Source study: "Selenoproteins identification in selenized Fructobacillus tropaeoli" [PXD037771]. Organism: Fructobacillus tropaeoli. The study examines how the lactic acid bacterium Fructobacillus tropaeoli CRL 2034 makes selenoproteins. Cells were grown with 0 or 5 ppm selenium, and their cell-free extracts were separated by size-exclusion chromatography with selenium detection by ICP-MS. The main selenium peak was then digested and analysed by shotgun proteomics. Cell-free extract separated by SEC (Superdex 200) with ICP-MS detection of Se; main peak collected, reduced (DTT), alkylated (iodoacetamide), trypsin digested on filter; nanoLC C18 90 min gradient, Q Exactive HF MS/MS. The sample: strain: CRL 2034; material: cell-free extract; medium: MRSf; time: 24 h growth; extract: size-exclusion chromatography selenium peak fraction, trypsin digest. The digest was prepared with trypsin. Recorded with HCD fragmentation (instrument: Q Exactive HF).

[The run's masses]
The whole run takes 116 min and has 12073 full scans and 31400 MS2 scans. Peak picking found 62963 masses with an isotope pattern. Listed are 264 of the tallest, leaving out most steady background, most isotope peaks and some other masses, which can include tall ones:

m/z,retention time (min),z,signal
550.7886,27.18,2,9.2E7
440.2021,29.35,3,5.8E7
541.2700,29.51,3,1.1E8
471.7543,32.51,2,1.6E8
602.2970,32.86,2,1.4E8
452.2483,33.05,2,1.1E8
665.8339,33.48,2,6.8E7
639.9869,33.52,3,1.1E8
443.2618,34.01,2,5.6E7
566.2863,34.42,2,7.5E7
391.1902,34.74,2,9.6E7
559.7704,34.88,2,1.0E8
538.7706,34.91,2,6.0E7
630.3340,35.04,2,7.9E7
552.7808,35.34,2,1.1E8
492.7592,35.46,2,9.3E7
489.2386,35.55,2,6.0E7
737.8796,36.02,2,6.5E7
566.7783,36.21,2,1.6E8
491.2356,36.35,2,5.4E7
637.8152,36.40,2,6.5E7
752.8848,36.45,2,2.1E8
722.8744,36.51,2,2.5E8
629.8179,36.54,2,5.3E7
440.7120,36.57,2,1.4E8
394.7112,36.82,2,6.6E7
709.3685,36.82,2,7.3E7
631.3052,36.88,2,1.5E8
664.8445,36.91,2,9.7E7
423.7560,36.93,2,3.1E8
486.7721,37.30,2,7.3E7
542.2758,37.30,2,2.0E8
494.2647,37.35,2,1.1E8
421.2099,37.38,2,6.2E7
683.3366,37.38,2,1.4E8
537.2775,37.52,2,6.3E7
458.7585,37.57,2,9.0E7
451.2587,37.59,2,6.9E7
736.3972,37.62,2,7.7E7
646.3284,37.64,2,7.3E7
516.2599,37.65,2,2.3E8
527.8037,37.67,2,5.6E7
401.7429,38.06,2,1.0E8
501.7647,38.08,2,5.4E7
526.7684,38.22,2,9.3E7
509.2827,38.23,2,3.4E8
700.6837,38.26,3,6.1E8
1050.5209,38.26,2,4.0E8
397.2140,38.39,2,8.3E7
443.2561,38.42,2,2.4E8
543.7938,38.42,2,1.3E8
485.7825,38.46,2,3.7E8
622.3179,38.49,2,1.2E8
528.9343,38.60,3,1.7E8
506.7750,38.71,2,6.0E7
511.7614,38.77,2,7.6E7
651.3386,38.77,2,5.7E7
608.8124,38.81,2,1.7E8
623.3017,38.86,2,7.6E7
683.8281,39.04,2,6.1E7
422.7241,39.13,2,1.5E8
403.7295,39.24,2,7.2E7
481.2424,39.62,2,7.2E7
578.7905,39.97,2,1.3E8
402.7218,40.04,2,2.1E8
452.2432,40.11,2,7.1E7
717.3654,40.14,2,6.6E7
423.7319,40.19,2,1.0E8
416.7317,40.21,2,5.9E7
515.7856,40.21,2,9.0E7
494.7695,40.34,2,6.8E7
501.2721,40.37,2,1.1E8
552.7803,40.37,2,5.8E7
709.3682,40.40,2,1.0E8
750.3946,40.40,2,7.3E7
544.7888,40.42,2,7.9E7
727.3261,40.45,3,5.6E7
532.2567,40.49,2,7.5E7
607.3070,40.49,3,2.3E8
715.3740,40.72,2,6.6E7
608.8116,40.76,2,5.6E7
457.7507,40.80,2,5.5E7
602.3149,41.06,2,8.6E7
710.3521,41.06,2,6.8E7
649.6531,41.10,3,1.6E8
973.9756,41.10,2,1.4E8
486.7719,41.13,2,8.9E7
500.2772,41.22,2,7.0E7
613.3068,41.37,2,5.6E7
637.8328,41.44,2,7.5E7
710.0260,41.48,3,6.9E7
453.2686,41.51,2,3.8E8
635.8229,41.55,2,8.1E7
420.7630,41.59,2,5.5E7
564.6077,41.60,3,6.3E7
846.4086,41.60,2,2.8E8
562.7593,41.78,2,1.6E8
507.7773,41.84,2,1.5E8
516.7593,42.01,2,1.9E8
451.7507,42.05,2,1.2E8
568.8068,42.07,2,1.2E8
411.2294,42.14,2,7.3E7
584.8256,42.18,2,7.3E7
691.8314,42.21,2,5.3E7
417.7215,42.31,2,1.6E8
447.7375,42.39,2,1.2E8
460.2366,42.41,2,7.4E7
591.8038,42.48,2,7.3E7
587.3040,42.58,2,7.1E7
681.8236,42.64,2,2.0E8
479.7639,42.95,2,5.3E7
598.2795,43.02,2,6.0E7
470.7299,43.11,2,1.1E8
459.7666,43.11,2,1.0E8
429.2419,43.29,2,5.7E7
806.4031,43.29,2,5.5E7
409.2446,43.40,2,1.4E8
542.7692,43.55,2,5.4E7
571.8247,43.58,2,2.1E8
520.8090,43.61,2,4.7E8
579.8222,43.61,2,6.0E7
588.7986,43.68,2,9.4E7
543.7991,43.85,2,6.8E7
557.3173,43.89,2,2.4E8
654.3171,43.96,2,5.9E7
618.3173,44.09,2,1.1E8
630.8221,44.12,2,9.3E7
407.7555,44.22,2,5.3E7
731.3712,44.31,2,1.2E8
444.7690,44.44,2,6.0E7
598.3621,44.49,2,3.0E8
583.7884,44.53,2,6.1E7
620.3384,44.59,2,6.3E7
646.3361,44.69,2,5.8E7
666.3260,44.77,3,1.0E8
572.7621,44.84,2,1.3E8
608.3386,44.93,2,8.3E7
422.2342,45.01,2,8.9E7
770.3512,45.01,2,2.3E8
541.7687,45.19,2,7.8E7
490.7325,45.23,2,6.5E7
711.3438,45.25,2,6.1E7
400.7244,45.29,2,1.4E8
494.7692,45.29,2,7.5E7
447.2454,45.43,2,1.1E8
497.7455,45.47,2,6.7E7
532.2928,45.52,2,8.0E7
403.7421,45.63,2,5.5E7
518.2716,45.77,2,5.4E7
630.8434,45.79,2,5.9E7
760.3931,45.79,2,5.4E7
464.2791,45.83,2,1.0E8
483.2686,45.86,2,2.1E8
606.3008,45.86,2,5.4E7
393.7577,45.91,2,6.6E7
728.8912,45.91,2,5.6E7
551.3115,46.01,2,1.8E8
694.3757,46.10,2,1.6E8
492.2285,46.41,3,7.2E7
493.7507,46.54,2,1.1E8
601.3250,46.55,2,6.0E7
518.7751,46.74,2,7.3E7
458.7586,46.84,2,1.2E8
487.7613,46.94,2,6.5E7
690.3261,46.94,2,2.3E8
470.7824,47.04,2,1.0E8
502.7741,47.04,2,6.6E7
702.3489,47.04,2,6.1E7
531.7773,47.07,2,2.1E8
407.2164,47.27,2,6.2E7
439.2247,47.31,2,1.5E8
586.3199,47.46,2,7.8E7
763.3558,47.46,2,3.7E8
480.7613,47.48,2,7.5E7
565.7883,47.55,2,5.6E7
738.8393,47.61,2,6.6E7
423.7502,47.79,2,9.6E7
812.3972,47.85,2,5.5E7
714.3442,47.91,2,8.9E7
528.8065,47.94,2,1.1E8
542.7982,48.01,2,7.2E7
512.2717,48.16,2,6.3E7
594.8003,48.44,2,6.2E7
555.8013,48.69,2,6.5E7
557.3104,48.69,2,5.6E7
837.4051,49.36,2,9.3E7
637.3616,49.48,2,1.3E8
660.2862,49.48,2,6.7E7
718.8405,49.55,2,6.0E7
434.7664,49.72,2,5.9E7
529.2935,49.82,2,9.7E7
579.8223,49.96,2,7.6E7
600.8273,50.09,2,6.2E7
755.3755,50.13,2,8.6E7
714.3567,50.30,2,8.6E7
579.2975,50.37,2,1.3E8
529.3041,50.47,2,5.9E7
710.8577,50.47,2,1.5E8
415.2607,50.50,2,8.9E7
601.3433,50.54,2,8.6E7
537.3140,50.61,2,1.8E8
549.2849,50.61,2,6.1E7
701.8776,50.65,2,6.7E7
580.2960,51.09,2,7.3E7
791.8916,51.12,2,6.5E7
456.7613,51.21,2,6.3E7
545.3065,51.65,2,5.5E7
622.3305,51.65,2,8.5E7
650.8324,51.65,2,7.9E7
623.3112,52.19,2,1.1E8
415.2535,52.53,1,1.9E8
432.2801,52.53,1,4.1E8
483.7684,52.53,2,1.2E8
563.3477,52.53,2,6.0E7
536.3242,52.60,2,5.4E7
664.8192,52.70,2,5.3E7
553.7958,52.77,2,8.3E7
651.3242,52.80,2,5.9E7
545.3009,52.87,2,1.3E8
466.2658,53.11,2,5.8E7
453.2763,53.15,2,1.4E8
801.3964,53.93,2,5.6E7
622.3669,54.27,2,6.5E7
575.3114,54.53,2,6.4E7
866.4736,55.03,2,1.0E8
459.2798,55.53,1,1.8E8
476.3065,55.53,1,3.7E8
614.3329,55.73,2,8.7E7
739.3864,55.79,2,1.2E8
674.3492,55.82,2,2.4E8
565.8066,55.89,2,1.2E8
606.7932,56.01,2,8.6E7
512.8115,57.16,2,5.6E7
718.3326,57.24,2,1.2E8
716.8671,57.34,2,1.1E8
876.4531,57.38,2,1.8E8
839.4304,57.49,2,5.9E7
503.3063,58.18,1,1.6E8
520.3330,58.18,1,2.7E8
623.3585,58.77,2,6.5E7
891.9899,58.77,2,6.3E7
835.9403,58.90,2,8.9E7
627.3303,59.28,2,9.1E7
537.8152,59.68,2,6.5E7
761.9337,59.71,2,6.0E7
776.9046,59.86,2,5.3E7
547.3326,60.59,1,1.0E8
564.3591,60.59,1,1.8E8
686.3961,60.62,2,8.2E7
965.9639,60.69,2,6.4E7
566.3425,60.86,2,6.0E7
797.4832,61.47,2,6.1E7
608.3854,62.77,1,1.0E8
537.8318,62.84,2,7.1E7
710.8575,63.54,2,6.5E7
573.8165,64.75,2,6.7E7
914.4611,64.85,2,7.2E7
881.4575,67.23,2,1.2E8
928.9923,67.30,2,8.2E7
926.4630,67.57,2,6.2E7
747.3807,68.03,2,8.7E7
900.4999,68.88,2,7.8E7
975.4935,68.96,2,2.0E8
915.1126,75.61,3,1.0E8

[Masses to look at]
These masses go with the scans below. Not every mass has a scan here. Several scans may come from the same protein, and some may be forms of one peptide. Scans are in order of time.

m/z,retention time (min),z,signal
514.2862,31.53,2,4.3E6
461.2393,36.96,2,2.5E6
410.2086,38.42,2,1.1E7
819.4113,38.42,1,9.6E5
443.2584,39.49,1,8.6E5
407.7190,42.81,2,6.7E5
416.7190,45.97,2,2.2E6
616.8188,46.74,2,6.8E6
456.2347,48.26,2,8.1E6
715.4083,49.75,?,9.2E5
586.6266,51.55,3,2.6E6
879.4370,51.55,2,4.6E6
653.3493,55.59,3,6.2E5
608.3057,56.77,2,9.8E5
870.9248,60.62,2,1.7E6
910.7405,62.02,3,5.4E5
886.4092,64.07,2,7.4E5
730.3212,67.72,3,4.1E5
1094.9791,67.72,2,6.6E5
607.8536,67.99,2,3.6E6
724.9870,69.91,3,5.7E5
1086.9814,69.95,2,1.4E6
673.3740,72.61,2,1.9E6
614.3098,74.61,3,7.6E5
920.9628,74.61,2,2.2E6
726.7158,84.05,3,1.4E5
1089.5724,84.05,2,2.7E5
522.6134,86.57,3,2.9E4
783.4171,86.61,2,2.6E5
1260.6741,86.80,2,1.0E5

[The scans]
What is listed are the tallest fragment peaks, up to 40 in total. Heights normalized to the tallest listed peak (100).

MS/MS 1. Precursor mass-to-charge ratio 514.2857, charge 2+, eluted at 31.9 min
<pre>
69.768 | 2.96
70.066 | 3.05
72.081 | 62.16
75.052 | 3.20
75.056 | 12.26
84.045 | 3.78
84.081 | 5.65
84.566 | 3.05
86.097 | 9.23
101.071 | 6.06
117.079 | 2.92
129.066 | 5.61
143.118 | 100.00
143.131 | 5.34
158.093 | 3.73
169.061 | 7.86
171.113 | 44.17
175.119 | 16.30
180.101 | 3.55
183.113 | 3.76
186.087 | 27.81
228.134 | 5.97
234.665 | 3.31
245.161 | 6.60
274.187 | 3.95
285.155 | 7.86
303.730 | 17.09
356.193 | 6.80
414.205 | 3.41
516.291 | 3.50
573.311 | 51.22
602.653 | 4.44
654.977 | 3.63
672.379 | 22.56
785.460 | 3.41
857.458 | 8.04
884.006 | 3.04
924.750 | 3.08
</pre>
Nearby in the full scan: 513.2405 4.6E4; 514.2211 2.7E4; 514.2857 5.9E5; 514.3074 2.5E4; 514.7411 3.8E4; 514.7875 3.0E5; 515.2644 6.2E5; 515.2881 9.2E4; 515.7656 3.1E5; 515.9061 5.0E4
Labelled peaks: 175.119 y1 +R, 274.187 y2 +V, 516.291 y4 +NQ, 573.311 y5 +G, 672.379 y6 +V, 857.458 y8 +GQ, 171.113 b2 +AV, 228.134 b3 +G, 356.193 b4 +Q, 158.093 y1-NH3, 143.118 a2, 186.087 int. GQ, 285.155 int. VGQ, 72.081 Imm-V, 84.045 Imm-Q-NH3, 101.071 Imm-Q
Sequence: AVGQVGNQVR (0.99)
From: Phenylalanine--tRNA ligase alpha subunit (pheS, A0A3F3HGZ0)

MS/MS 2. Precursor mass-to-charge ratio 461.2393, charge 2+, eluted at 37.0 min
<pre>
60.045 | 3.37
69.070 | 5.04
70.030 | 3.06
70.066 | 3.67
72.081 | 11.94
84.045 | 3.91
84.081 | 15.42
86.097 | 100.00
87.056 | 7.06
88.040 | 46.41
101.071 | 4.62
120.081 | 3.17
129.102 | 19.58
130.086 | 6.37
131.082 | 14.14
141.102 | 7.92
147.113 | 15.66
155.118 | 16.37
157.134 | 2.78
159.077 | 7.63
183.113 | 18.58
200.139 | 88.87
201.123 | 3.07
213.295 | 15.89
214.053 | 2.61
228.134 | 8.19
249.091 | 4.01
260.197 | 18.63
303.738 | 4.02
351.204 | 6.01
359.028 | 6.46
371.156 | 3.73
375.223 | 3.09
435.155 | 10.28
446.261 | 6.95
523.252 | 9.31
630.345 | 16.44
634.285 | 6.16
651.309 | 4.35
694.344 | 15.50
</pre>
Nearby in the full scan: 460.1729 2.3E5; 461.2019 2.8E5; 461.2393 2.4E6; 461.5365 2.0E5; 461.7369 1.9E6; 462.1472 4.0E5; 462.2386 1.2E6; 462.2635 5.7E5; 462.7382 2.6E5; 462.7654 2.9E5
Labelled peaks: 147.113 y1 +K, 260.197 y2 +L, 375.223 y3 +D, 446.261 y4 +A, 694.344 y6 +TM[Oxidation], 228.134 b2 +NI, 129.102 y1-H2O, 130.086 y1-NH3, 630.345 y6-CH4SO, 87.056 a1, 200.139 a2, 249.091 int. TM[Oxidation], 435.155 int. TM[Oxidation]AD, 84.081 Imm-K-NH3, 86.097 Imm-L/I, 88.040 Imm-D
Sequence: NITM[Oxidation]ADLK (0.99)
From: Phenylalanine--tRNA ligase alpha subunit (pheS, A0A3F3HGZ0)

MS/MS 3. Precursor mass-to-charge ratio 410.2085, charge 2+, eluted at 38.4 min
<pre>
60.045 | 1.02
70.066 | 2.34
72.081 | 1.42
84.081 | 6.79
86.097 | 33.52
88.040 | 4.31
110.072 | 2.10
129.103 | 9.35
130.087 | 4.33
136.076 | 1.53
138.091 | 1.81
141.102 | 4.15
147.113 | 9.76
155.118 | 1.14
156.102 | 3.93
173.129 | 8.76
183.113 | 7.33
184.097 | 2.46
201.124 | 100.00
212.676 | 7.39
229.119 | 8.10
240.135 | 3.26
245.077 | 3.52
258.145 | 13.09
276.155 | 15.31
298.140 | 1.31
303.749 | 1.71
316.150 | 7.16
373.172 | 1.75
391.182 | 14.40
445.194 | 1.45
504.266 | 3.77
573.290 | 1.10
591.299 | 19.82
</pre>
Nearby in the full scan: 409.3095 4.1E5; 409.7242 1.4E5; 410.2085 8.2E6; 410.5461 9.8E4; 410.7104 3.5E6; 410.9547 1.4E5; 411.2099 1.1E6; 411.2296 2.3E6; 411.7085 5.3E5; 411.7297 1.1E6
Labelled peaks: 147.113 y1 +K, 276.155 y2 +E, 391.182 y3 +D, 504.266 y4 +I, 591.299 y5 +S, 229.119 b2 +DL, 316.150 b3 +S, 129.103 y1-H2O, 130.087 y1-NH3, 258.145 y2-H2O, 373.172 y3-H2O, 573.290 y5-H2O, 298.140 b3-H2O, 88.040 a1, 201.124 a2, 245.077 int. DE, 445.194 int. SIDE, 60.045 Imm-S, 84.081 Imm-K-NH3, 86.097 Imm-L/I
Sequence: DLSIDEK (0.85)
From: Phenylalanine--tRNA ligase alpha subunit (pheS, A0A3F3HGZ0)

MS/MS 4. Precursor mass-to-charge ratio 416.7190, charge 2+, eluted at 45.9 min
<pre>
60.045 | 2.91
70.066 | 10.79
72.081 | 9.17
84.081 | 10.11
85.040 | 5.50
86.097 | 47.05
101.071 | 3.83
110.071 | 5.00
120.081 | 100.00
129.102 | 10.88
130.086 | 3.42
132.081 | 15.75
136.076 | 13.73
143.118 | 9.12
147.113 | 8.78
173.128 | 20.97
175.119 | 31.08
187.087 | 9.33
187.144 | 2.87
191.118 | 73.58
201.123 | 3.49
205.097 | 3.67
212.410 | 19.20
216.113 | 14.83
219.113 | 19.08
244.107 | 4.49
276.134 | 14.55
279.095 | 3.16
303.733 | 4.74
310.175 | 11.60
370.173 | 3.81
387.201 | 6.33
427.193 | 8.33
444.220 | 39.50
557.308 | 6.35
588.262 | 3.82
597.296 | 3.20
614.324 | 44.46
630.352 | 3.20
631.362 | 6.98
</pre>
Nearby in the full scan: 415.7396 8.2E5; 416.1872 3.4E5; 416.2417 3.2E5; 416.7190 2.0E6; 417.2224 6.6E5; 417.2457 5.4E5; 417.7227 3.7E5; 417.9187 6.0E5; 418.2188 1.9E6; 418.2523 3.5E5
Labelled peaks: 175.119 y1 +R, 387.201 y3 +PD, 444.220 y4 +G, 557.308 y5 +L, 614.324 y6 +G, 219.113 b2 +AF, 276.134 b3 +G, 370.173 y3-NH3, 427.193 y4-NH3, 597.296 y6-NH3, 191.118 a2, 205.097 int. FG, 70.066 Imm-P, 86.097 Imm-L/I, 120.081 Imm-F
Sequence: AFGLGPDR (0.99)
From: Phenylalanine--tRNA ligase alpha subunit (pheS, A0A3F3HGZ0)

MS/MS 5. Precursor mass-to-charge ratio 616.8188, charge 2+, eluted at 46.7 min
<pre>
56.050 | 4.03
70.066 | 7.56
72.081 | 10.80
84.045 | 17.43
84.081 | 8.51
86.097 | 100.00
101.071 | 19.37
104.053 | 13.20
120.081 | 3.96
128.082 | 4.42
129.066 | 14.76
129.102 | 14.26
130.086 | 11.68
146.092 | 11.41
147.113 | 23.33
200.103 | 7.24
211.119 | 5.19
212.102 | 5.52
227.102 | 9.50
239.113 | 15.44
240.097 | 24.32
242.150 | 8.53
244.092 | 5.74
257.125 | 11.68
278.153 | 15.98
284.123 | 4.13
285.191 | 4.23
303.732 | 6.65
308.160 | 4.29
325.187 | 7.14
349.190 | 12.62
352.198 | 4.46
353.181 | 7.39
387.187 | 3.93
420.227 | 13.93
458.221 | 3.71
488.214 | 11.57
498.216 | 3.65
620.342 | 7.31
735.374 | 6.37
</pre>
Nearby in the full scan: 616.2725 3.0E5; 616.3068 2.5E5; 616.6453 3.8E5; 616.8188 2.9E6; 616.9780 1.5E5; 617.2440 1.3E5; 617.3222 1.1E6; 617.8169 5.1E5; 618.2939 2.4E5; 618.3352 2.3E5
Labelled peaks: 147.113 y1 +K, 278.153 y2 +M, 349.190 y3 +A, 420.227 y4 +A, 620.342 y6 +SL, 735.374 y7 +D, 257.125 b2 +QQ, 129.102 y1-H2O, 130.086 y1-NH3, 239.113 b2-H2O, 240.097 b2-NH3, 352.198 b3-H2O, 353.181 b3-NH3, 101.071 a1, 242.150 int. QI, 244.092 int. QD, 387.187 int. DSLA, 84.045 Imm-Q-NH3, 84.081 Imm-K-NH3, 86.097 Imm-L/I, 104.053 Imm-M
Sequence: QQIQDSLAAMK (0.99)
From: Phenylalanine--tRNA ligase alpha subunit (pheS, A0A3F3HGZ0)

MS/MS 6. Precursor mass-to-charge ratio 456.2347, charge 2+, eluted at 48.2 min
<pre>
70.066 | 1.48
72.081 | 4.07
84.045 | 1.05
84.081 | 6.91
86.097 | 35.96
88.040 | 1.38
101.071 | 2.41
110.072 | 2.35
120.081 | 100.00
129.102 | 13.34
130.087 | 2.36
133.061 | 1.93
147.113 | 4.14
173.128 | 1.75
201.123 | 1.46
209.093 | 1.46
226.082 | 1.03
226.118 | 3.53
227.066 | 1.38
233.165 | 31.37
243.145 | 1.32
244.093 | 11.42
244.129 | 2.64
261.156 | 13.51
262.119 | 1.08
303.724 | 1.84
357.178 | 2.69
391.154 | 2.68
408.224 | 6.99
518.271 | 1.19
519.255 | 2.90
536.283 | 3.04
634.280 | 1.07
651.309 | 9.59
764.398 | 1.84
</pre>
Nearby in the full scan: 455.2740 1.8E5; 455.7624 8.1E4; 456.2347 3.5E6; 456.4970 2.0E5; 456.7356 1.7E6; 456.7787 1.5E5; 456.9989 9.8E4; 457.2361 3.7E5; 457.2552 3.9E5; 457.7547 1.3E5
Labelled peaks: 147.113 y1 +K, 408.224 y3 +FN, 536.283 y4 +Q, 764.398 y6 +LD, 261.156 b2 +FL, 651.309 b5 +DQF, 129.102 y1-H2O, 130.087 y1-NH3, 244.129 y2-NH3, 518.271 y4-H2O, 519.255 y4-NH3, 243.145 b2-H2O, 634.280 b5-NH3, 233.165 a2, 244.093 int. DQ, 262.119 int. FN, 357.178 int. LDQ, 84.045 Imm-Q-NH3, 84.081 Imm-K-NH3, 86.097 Imm-L/I, 88.040 Imm-D, 101.071 Imm-Q, 120.081 Imm-F
Sequence: FLDQFNK (0.99)
From: Phenylalanine--tRNA ligase alpha subunit (pheS, A0A3F3HGZ0)

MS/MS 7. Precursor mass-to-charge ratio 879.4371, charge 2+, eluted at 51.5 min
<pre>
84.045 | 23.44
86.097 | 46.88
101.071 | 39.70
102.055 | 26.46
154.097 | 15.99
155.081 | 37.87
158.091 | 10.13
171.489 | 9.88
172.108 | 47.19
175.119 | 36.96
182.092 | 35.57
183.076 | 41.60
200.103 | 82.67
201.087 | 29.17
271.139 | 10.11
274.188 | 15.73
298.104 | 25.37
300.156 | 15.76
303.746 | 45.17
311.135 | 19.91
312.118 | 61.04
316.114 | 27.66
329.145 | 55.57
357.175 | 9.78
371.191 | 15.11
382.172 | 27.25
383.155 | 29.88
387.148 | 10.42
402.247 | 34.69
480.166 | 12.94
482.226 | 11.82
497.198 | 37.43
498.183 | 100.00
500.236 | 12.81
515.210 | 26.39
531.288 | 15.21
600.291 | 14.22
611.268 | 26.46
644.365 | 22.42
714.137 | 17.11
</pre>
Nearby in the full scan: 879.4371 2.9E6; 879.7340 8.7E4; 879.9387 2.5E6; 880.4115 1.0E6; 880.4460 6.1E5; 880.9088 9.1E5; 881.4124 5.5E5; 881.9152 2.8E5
Labelled peaks: 175.119 y1 +R, 274.188 y2 +V, 402.247 y3 +Q, 531.288 y4 +E, 200.103 b2 +QA, 329.145 b3 +E, 515.210 b5 +AD, 158.091 y1-NH3, 182.092 b2-H2O, 183.076 b2-NH3, 311.135 b3-H2O, 312.118 b3-NH3, 382.172 b4-H2O, 383.155 b4-NH3, 497.198 b5-H2O, 498.183 b5-NH3, 611.268 b6-NH3, 101.071 a1, 172.108 a2, 201.087 int. AE, 298.104 int. EAD-H2O, 300.156 int. ADL, 316.114 int. EAD, 357.175 int. EQV, 371.191 int. LEQ, 387.148 int. AEAD, 84.045 Imm-E-H2O, 86.097 Imm-L/I, 102.055 Imm-E
Sequence: QAEADLAATGADLEQVR (0.99)
From: Phenylalanine--tRNA ligase alpha subunit (pheS, A0A3F3HGZ0)

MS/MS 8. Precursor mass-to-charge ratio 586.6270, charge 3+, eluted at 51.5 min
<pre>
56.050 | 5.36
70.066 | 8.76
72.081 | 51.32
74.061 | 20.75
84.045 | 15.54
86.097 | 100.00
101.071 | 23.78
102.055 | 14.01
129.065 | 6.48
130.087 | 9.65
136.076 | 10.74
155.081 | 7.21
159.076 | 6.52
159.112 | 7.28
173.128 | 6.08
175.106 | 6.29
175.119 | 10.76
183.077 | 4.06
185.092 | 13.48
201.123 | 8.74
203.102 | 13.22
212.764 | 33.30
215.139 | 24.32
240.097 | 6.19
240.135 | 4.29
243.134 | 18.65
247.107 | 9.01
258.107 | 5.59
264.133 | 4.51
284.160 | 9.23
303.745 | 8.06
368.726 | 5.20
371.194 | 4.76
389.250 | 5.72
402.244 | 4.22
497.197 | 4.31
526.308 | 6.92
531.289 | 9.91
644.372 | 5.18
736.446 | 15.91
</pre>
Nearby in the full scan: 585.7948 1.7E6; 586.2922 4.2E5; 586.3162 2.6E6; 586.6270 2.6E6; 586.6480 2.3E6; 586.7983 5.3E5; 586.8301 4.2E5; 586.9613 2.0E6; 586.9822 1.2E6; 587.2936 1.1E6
Same neutral mass as scan 7, at another charge and at about the same time. The peaks in common include scan 7's y1, y3 and y4.
Labelled peaks: 175.119 y1 +R, 402.244 y3 +QV, 531.289 y4 +E, 644.372 y5 +L, 371.194 y6-H2O^2+, 183.077 b2-NH3, 497.197 b5-H2O, 101.071 a1, 129.065 int. GA, 159.076 int. TG, 215.139 int. LE-CO, 240.097 int. EQ-H2O, 243.134 int. LE, 258.107 int. EQ, 72.081 Imm-V, 74.061 Imm-T, 84.045 Imm-E-H2O, 86.097 Imm-L/I, 102.055 Imm-E
Sequence: QAEADLAATGADLEQVR (0.90)
From: Phenylalanine--tRNA ligase alpha subunit (pheS, A0A3F3HGZ0)

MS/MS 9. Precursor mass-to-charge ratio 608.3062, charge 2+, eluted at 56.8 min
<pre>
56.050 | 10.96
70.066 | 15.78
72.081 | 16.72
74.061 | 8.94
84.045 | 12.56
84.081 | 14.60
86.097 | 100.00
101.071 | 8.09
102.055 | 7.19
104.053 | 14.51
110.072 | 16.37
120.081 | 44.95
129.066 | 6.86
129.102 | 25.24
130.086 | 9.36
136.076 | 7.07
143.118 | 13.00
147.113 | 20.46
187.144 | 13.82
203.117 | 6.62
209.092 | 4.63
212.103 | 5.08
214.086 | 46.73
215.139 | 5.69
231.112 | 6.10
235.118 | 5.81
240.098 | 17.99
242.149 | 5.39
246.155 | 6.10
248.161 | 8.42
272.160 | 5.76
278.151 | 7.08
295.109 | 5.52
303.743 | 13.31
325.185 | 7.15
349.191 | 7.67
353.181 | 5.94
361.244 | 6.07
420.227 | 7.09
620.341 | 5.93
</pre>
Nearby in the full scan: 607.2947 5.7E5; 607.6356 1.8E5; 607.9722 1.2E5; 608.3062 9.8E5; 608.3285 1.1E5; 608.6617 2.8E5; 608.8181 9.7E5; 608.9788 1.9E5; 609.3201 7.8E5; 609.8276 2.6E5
Relative to scan 5, this peptide measures about 17.03 Da lighter. Shared peaks include scan 5's y1, y2, y3, y4 and y6. Moved by the same mass: scan 5's b2 to 240.098.
Labelled peaks: 147.113 y1 +K, 278.151 y2 +M, 349.191 y3 +A, 420.227 y4 +A, 620.341 y6 +SL, 240.098 b2 +[Gln->pyro-Glu]-QQ, 353.181 b3 +I, 129.102 y1-H2O, 130.086 y1-NH3, 84.045 a1, 212.103 a2, 325.185 a3, 272.160 int. SLA, 84.081 Imm-K-NH3, 86.097 Imm-L/I, 101.071 Imm-Q, 104.053 Imm-M
Sequence: [Gln->pyro-Glu]-QQIQDSLAAMK (0.99)
From: Phenylalanine--tRNA ligase alpha subunit (pheS, A0A3F3HGZ0)

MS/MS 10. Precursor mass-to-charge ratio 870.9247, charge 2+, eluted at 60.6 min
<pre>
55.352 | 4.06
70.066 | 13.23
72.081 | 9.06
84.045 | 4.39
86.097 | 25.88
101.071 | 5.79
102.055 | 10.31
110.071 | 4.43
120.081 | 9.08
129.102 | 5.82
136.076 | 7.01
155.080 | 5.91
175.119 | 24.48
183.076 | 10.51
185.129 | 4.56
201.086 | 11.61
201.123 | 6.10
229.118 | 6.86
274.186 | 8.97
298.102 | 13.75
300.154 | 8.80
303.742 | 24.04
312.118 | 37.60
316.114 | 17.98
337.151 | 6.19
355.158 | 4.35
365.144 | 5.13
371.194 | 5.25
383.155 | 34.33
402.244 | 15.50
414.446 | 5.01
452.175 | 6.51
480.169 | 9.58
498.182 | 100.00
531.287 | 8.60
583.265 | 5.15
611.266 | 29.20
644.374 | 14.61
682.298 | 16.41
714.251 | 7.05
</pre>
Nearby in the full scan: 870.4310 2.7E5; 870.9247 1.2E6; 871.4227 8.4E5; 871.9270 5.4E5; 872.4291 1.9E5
Relative to scan 8, the neutral mass is about 17.02 Da lighter. Shared peaks include scan 8's y1, y3, y4 and y5.
Labelled peaks: 175.119 y1 +R, 274.186 y2 +V, 402.244 y3 +Q, 531.287 y4 +E, 644.374 y5 +L, 183.076 b2 +[Gln->pyro-Glu]-QA, 312.118 b3 +E, 383.155 b4 +A, 498.182 b5 +D, 611.266 b6 +L, 682.298 b7 +A, 365.144 b4-H2O, 480.169 b5-H2O, 84.045 a1, 155.080 a2, 355.158 a4, 185.129 int. LA, 201.086 int. AE, 201.123 int. DL-CO, 229.118 int. DL, 298.102 int. EAD-H2O, 300.154 int. ADL, 316.114 int. EAD, 371.194 int. LEQ, 72.081 Imm-V, 86.097 Imm-L/I, 101.071 Imm-Q, 102.055 Imm-E
Sequence: [Gln->pyro-Glu]-QAEADLAATGADLEQVR (0.99)
From: Phenylalanine--tRNA ligase alpha subunit (pheS, A0A3F3HGZ0)

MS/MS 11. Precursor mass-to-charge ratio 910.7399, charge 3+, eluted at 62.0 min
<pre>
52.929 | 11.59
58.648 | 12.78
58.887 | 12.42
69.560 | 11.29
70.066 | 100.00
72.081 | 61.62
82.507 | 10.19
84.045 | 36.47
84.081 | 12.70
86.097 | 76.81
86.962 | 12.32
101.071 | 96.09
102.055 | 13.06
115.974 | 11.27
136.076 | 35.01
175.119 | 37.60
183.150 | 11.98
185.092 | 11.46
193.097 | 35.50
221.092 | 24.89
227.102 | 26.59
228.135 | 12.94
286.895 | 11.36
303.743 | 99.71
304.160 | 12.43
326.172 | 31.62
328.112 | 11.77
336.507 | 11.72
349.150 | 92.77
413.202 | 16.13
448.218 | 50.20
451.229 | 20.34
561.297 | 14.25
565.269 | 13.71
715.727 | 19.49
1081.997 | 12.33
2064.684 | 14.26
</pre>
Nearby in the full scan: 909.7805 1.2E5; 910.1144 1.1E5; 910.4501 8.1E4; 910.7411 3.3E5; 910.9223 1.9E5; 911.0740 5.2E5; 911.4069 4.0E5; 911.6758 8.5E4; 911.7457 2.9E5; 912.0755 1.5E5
Labelled peaks: 175.119 y1 +R, 304.160 y2 +E, 451.229 y3 +F, 565.269 y4 +N, 221.092 b2 +GY, 349.150 b3 +Q, 448.218 b4 +V, 561.297 b5 +I, 193.097 a2, 185.092 int. SP, 227.102 int. PE, 228.135 int. QV, 326.172 int. DPI, 328.112 int. DDP, 413.202 int. PIDS, 70.066 Imm-P, 72.081 Imm-V, 84.045 Imm-E-H2O, 86.097 Imm-L/I, 101.071 Imm-Q, 102.055 Imm-E, 136.076 Imm-Y
Sequence: GYQVIDDPIDSPEVETDEYNFER (0.90)
From: Phenylalanine--tRNA ligase alpha subunit (pheS, A0A3F3HGZ0)

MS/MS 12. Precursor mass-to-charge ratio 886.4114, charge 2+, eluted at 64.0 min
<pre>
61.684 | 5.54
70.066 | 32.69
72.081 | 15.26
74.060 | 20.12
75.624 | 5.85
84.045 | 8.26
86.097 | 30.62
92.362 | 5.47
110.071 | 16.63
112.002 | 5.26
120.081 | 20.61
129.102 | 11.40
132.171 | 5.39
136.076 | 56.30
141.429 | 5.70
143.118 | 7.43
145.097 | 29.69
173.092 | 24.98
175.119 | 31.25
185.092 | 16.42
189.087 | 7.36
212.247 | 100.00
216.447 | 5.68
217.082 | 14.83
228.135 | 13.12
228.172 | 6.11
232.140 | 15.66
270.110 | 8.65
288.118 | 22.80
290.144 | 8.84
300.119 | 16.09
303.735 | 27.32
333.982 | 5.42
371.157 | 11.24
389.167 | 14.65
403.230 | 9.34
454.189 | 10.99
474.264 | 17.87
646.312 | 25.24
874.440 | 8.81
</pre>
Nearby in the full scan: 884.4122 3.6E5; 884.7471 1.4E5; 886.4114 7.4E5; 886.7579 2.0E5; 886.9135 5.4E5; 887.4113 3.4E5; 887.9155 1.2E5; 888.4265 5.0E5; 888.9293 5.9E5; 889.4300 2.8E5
Labelled peaks: 175.119 y1 +R, 290.144 y2 +D, 403.230 y3 +I, 474.264 y4 +A, 646.312 y6 +GD, 874.440 y8 +DI, 173.092 b2 +TA, 288.118 b3 +D, 389.167 b4 +T, 270.110 b3-H2O, 371.157 b4-H2O, 74.060 a1, 145.097 a2, 189.087 int. DT-CO, 217.082 int. DT, 86.097 Imm-L/I, 120.081 Imm-F
Sequence: TADTTFNFDIGDAIDR (0.99)
From: 5'-nucleotidase family (UshA) (R53137_KAKDMLNK_00596, A0ABN9YTX8)

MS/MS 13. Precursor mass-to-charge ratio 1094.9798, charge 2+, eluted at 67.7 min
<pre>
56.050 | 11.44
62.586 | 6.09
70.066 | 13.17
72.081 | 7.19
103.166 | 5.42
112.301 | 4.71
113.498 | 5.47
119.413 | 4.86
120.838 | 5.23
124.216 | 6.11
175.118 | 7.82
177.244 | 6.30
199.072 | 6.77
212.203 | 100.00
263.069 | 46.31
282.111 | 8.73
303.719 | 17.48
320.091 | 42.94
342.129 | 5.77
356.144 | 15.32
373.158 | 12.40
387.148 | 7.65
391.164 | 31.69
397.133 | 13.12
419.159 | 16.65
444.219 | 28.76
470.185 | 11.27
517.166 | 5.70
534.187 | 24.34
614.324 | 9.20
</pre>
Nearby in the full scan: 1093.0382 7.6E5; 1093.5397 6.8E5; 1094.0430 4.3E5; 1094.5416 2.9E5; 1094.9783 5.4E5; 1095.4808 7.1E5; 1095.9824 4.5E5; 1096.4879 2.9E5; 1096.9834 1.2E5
Against scan 4, the neutral mass is about 1356.52 Da heavier. The peaks in common include that scan's y1, y4 and y6.
Labelled peaks: 175.118 y1 +R, 444.219 y4 +GPD, 614.324 y6 +GL, 263.069 b2 +M[Oxidation]D, 320.091 b3 +G, 419.159 b4 +V, 534.187 b5 +D, 199.072 b2-CH4SO, 470.185 b5-CH4SO, 391.164 a4, 342.129 int. DPE, 356.144 int. PEE, 387.148 int. DGVD, 70.066 Imm-P, 72.081 Imm-V
Sequence: M[Oxidation]DGVDPEEYSAFAFGLGPDR (0.90)
From: Phenylalanine--tRNA ligase alpha subunit (pheS, A0A3F3HGZ0)

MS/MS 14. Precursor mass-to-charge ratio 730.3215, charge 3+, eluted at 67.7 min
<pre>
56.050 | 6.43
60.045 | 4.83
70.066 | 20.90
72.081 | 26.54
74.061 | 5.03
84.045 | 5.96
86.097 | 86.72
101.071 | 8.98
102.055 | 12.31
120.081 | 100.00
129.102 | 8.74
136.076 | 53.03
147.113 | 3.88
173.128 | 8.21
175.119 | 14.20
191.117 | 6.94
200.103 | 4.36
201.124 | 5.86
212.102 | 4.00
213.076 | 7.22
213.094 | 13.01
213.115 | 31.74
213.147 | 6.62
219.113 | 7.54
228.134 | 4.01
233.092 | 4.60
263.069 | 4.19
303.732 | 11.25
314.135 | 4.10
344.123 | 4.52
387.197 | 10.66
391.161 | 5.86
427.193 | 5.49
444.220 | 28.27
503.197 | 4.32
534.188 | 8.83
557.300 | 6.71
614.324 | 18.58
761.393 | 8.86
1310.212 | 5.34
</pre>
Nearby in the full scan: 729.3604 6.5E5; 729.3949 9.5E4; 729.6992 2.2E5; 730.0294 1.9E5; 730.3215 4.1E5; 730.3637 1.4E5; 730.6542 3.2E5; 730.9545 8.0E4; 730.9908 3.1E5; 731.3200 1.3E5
Same neutral mass as scan 13, at another charge and at about the same time. The peaks in common include that scan's b2, b5, y1, y4 and y6.
Labelled peaks: 175.119 y1 +R, 387.197 y3 +PD, 444.220 y4 +G, 557.300 y5 +L, 614.324 y6 +G, 761.393 y7 +F, 263.069 b2 +M[Oxidation]D, 534.188 b5 +GVD, 427.193 y4-NH3, 191.117 int. AF-CO, 219.113 int. AF, 228.134 int. GLG, 60.045 Imm-S, 70.066 Imm-P, 72.081 Imm-V, 84.045 Imm-E-H2O, 86.097 Imm-L/I, 102.055 Imm-E, 120.081 Imm-F, 136.076 Imm-Y
Sequence: M[Oxidation]DGVDPEEYSAFAFGLGPDR (0.90)
From: Phenylalanine--tRNA ligase alpha subunit (pheS, A0A3F3HGZ0)

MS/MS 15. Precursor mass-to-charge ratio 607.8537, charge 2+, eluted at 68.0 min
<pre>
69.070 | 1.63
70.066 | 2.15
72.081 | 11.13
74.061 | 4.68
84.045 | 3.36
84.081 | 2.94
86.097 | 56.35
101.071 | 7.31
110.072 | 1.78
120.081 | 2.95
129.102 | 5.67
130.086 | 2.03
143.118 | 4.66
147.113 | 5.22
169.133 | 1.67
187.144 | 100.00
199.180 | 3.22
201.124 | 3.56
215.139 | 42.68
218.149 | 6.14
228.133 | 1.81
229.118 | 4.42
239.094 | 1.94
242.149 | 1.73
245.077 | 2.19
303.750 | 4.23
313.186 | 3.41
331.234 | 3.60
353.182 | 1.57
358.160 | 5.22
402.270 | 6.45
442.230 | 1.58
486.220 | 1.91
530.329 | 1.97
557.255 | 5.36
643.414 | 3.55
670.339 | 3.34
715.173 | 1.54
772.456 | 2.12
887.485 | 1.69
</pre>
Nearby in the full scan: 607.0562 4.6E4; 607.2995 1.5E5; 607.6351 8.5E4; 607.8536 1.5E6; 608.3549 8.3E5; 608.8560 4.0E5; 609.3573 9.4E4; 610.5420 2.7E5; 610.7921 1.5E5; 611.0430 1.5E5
Labelled peaks: 147.113 y1 +K, 218.149 y2 +A, 331.234 y3 +I, 402.270 y4 +A, 530.329 y5 +Q, 643.414 y6 +L, 772.456 y7 +E, 887.485 y8 +D, 215.139 b2 +TL, 129.102 y1-H2O, 130.086 y1-NH3, 201.124 y2-NH3, 74.061 a1, 187.144 a2, 229.118 int. ID, 242.149 int. LQ, 245.077 int. DE, 313.186 int. LQA, 358.160 int. IDE, 442.230 int. ELQA, 486.220 int. DELQ, 84.045 Imm-E-H2O, 84.081 Imm-K-NH3, 86.097 Imm-L/I, 101.071 Imm-Q
Sequence: TLIDELQAIAK (0.99)
From: Phenylalanine--tRNA ligase alpha subunit (pheS, A0A3F3HGZ0)

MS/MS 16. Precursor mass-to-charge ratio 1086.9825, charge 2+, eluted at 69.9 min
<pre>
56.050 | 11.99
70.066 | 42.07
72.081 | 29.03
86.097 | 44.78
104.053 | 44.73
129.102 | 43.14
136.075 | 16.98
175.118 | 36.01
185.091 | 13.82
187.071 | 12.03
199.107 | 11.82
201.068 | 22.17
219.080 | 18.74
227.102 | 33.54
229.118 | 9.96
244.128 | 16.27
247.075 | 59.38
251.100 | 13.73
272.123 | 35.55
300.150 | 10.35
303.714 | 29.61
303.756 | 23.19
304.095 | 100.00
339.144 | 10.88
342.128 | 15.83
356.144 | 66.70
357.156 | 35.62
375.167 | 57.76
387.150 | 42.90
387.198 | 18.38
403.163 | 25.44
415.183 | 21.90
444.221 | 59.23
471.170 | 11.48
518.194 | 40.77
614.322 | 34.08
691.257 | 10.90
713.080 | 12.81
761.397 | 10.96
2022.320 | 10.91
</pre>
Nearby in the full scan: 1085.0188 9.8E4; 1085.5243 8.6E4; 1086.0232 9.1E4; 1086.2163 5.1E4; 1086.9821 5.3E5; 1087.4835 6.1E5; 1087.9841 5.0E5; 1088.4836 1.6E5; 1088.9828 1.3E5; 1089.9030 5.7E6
Compared with scan 14, the neutral mass is about 15.99 Da lighter. The peaks in common include scan 14's y1, y3, y4, y6 and y7. Shifted by that mass: that scan's b2 to 247.075, b5 to 518.194.
Labelled peaks: 175.118 y1 +R, 387.198 y3 +PD, 444.221 y4 +G, 614.322 y6 +GL, 761.397 y7 +F, 247.075 b2 +MD, 304.095 b3 +G, 403.163 b4 +V, 518.194 b5 +D, 219.080 a2, 375.167 a4, 199.107 int. PE-CO, 227.102 int. PE, 251.100 int. YS, 272.123 int. DGV, 342.128 int. DPE, 356.144 int. PEE, 387.150 int. DGVD, 471.170 int. DPEE, 70.066 Imm-P, 72.081 Imm-V, 86.097 Imm-L/I, 104.053 Imm-M, 136.075 Imm-Y
Sequence: MDGVDPEEYSAFAFGLGPDR (0.90)
From: Phenylalanine--tRNA ligase alpha subunit (pheS, A0A3F3HGZ0)

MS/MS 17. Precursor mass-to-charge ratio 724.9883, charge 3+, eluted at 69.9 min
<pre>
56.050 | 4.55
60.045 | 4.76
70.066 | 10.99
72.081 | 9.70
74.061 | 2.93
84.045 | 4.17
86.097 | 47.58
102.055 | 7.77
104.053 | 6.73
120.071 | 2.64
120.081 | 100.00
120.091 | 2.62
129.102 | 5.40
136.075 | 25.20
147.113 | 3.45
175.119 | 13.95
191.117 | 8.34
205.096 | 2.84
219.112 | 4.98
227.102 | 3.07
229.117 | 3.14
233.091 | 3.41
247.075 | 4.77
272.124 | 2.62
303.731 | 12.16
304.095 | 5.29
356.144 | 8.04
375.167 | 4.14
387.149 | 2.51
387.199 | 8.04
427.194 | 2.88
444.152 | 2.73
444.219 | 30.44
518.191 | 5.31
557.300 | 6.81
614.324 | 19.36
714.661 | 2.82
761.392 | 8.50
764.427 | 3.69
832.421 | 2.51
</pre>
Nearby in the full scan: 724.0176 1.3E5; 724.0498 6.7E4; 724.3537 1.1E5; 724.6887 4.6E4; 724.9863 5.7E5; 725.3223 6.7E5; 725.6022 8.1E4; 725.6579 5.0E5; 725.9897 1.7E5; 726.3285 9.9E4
Same neutral mass as scan 16, at another charge and at about the same time. Shared peaks include scan 16's b2, b3, b5, y1, y3, y4, y6 and y7.
Labelled peaks: 175.119 y1 +R, 387.199 y3 +PD, 444.219 y4 +G, 557.300 y5 +L, 614.324 y6 +G, 761.392 y7 +F, 832.421 y8 +A, 247.075 b2 +MD, 304.095 b3 +G, 518.191 b5 +VD, 427.194 y4-NH3, 191.117 int. AF-CO, 205.096 int. FG, 219.112 int. AF, 227.102 int. PE, 272.124 int. DGV, 356.144 int. PEE, 387.149 int. DGVD, 60.045 Imm-S, 70.066 Imm-P, 72.081 Imm-V, 84.045 Imm-E-H2O, 86.097 Imm-L/I, 102.055 Imm-E, 104.053 Imm-M, 120.081 Imm-F, 136.075 Imm-Y
Sequence: MDGVDPEEYSAFAFGLGPDR (0.99)
From: Phenylalanine--tRNA ligase alpha subunit (pheS, A0A3F3HGZ0)

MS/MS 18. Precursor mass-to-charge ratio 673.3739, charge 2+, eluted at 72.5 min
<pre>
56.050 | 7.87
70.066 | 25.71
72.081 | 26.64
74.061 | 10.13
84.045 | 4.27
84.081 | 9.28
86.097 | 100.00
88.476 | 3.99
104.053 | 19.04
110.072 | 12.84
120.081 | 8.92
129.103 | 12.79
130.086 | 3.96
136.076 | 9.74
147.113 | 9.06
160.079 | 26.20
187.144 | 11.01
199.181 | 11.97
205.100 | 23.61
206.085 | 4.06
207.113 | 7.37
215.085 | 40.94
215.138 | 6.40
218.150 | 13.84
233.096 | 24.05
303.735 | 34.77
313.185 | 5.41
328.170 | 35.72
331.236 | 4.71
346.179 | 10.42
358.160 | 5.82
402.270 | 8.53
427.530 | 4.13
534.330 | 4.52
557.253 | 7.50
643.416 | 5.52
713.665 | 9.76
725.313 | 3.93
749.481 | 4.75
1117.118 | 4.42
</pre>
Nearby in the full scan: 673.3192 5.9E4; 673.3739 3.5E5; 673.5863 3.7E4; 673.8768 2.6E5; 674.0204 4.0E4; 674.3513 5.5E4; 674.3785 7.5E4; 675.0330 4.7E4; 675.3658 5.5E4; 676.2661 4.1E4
Relative to scan 15, this peptide measures about 131.04 Da heavier. The peaks in common include that scan's y1, y2, y3, y4 and y6. Moved by the same mass: scan 15's b2 to 346.179 (b3 here).
Labelled peaks: 147.113 y1 +K, 218.150 y2 +A, 331.236 y3 +I, 402.270 y4 +A, 643.416 y6 +LQ, 233.096 b2 +MT, 346.179 b3 +L, 129.103 y1-H2O, 130.086 y1-NH3, 215.085 b2-H2O, 328.170 b3-H2O, 205.100 a2, 187.144 int. TL-CO, 215.138 int. TL, 313.185 int. LQA, 358.160 int. IDE, 74.061 Imm-T, 84.045 Imm-E-H2O, 84.081 Imm-K-NH3, 86.097 Imm-L/I, 104.053 Imm-M
Sequence: MTLIDELQAIAK (0.99)
From: Phenylalanine--tRNA ligase alpha subunit (pheS, A0A3F3HGZ0)

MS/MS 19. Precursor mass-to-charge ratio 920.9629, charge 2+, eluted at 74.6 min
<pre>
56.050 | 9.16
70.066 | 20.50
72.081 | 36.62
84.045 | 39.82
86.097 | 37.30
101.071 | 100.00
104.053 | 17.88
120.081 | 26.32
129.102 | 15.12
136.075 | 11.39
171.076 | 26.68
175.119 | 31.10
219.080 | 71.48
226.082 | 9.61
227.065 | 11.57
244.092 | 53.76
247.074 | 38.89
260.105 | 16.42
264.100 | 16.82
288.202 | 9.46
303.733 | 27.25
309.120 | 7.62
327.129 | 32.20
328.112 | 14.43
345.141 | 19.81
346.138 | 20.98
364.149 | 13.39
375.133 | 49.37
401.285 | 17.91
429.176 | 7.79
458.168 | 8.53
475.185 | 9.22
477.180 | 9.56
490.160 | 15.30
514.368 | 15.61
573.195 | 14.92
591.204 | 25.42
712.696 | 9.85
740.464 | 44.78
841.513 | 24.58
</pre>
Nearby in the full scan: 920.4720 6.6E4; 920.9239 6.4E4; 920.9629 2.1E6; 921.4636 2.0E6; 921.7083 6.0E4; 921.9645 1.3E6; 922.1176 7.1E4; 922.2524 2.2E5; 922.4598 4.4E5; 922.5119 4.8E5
Labelled peaks: 175.119 y1 +R, 288.202 y2 +L, 401.285 y3 +L, 514.368 y4 +I, 740.464 y6 +PE, 841.513 y7 +T, 247.074 b2 +DM, 375.133 b3 +Q, 490.160 b4 +D, 591.204 b5 +T, 573.195 b5-H2O, 219.080 a2, 244.092 int. QD, 260.105 int. MQ, 327.129 int. QDT-H2O, 345.141 int. QDT, 346.138 int. DTF-H2O, 364.149 int. DTF, 70.066 Imm-P, 72.081 Imm-V, 84.045 Imm-E-H2O, 86.097 Imm-L/I, 101.071 Imm-Q, 104.053 Imm-M, 120.081 Imm-F, 136.075 Imm-Y
Sequence: DMQDTFYVTPEILLR (0.99)
From: Phenylalanine--tRNA ligase alpha subunit (pheS, A0A3F3HGZ0)

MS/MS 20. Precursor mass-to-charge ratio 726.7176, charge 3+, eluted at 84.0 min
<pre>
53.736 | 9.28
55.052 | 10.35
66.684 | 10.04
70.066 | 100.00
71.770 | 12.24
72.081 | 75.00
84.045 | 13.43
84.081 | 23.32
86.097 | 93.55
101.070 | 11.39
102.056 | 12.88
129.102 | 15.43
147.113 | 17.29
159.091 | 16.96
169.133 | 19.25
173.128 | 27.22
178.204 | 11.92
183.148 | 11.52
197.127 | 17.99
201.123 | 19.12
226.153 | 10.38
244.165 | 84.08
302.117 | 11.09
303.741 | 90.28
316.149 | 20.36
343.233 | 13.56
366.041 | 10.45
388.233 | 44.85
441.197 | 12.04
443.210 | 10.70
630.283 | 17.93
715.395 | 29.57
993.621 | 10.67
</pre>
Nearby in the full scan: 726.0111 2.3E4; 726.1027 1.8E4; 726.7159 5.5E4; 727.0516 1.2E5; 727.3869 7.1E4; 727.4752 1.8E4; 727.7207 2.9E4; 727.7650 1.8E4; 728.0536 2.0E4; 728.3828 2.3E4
Labelled peaks: 147.113 y1 +K, 244.165 y2 +P, 343.233 y3 +V, 201.123 b2 +SL, 316.149 b3 +D, 630.283 b5 +WQ, 129.102 y1-H2O, 226.153 y2-H2O, 173.128 a2, 169.133 int. PV-CO, 197.127 int. PV, 441.197 int. PVED, 443.210 int. VEDV, 70.066 Imm-P, 72.081 Imm-V, 84.045 Imm-E-H2O, 84.081 Imm-K-NH3, 86.097 Imm-L/I, 101.070 Imm-Q, 102.056 Imm-E, 159.091 Imm-W
Sequence: SLDWQPLPVEDVLDDLVPK (0.90)
From: 5'-nucleotidase family (UshA) (R53137_KAKDMLNK_00596, A0ABN9YTX8)

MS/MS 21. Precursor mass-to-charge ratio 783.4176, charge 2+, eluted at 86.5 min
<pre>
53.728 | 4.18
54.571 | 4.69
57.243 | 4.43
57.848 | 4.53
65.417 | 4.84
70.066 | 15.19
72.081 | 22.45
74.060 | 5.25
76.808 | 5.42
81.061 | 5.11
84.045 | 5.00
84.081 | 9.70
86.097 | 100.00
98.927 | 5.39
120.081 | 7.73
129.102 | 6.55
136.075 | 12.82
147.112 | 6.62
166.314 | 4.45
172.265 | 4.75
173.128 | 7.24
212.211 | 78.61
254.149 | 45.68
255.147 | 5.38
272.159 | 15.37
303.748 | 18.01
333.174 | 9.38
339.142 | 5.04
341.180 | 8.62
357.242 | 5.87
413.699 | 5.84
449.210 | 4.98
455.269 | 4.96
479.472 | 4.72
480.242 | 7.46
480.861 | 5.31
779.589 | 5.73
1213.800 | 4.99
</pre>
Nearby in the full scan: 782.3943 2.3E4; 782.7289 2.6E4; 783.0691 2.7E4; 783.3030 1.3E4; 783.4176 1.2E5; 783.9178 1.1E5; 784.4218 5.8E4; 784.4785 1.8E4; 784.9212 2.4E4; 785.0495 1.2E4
Labelled peaks: 147.112 y1 +K, 333.174 y3 +GE, 480.242 y4 +F, 272.159 b3 +GTL, 129.102 y1-H2O, 254.149 b3-H2O, 74.060 Imm-T, 84.045 Imm-E-H2O, 84.081 Imm-K-NH3, 86.097 Imm-L/I, 120.081 Imm-F
Sequence: GTLLSIMQELFGEK (0.90)
From: Phenylalanine--tRNA ligase alpha subunit (pheS, A0A3F3HGZ0)

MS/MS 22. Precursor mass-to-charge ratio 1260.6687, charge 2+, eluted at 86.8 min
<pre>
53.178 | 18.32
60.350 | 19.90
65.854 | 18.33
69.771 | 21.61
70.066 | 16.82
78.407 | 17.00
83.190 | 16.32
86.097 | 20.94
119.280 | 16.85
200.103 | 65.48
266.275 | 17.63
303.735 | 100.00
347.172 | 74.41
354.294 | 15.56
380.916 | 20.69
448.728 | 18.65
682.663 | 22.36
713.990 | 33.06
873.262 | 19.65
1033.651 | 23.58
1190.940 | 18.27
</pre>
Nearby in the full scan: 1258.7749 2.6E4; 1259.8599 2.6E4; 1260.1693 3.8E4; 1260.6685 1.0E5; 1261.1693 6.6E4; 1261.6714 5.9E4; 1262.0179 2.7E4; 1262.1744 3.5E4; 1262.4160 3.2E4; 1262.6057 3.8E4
Labelled peaks: 1033.651 y9, 200.103 b2 +QA, 86.097 Imm-L/I
Sequence: QAEADLAATGADLEQVRVAYLGKK selected as M+3 (0.40); or QAEADLAATGADLEQ[Deamidated]VRVAYLGKK selected as M+2 (0.15)
From: Phenylalanine--tRNA ligase alpha subunit (pheS, A0A3F3HGZ0), if the peptide is right

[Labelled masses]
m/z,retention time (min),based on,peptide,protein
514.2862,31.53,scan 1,AVGQVGNQVR,pheS
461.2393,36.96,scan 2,NITM[Oxidation]ADLK,pheS
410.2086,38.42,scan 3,DLSIDEK,pheS
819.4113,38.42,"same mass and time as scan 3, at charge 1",DLSIDEK,pheS
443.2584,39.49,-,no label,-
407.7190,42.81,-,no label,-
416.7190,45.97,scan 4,AFGLGPDR,pheS
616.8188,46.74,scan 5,QQIQDSLAAMK,pheS
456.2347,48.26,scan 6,FLDQFNK,pheS
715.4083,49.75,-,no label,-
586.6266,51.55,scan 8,QAEADLAATGADLEQVR,pheS
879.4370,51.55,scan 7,QAEADLAATGADLEQVR,pheS
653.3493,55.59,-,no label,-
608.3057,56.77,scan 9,[Gln->pyro-Glu]-QQIQDSLAAMK,pheS
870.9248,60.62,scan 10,[Gln->pyro-Glu]-QAEADLAATGADLEQVR,pheS
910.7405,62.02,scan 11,GYQVIDDPIDSPEVETDEYNFER,pheS
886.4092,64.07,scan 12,TADTTFNFDIGDAIDR,5'-nucleotidase family (UshA) (A0ABN9YTX8)
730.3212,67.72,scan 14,M[Oxidation]DGVDPEEYSAFAFGLGPDR,pheS
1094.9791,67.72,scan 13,M[Oxidation]DGVDPEEYSAFAFGLGPDR,pheS
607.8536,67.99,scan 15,TLIDELQAIAK,pheS
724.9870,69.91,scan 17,MDGVDPEEYSAFAFGLGPDR,pheS
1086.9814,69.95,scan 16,MDGVDPEEYSAFAFGLGPDR,pheS
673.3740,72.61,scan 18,MTLIDELQAIAK,pheS
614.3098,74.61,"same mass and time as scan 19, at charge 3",DMQDTFYVTPEILLR,pheS
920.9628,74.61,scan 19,DMQDTFYVTPEILLR,pheS
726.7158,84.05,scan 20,SLDWQPLPVEDVLDDLVPK,5'-nucleotidase family (UshA) (A0ABN9YTX8)
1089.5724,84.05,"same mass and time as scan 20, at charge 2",SLDWQPLPVEDVLDDLVPK,5'-nucleotidase family (UshA) (A0ABN9YTX8)
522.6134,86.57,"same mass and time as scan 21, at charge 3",GTLLSIMQELFGEK,pheS
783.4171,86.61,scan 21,GTLLSIMQELFGEK,pheS
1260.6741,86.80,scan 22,QAEADLAATGADLEQVRVAYLGKK selected as M+3 (only a guess),"pheS, if the peptide is right"

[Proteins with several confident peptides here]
- Scans 1, 2, 3, 4, 5, 6, 7, 8, 9, 10, 11, 13, 14, 15, 16, 17, 18, 19 and 21: 13 peptides of Phenylalanine--tRNA ligase alpha subunit (pheS, A0A3F3HGZ0). These scans cover residues 1-29, 48-54, 56-76, 125-147, 158-172, 226-247, 300-319 and 340-346 of its 349 residues. Scan 22 may belong here too.
- Scans 12 and 20: 2 peptides of 5'-nucleotidase family (UshA) (R53137_KAKDMLNK_00596, A0ABN9YTX8). These scans cover residues 31-46 and 143-161 of its 445 residues.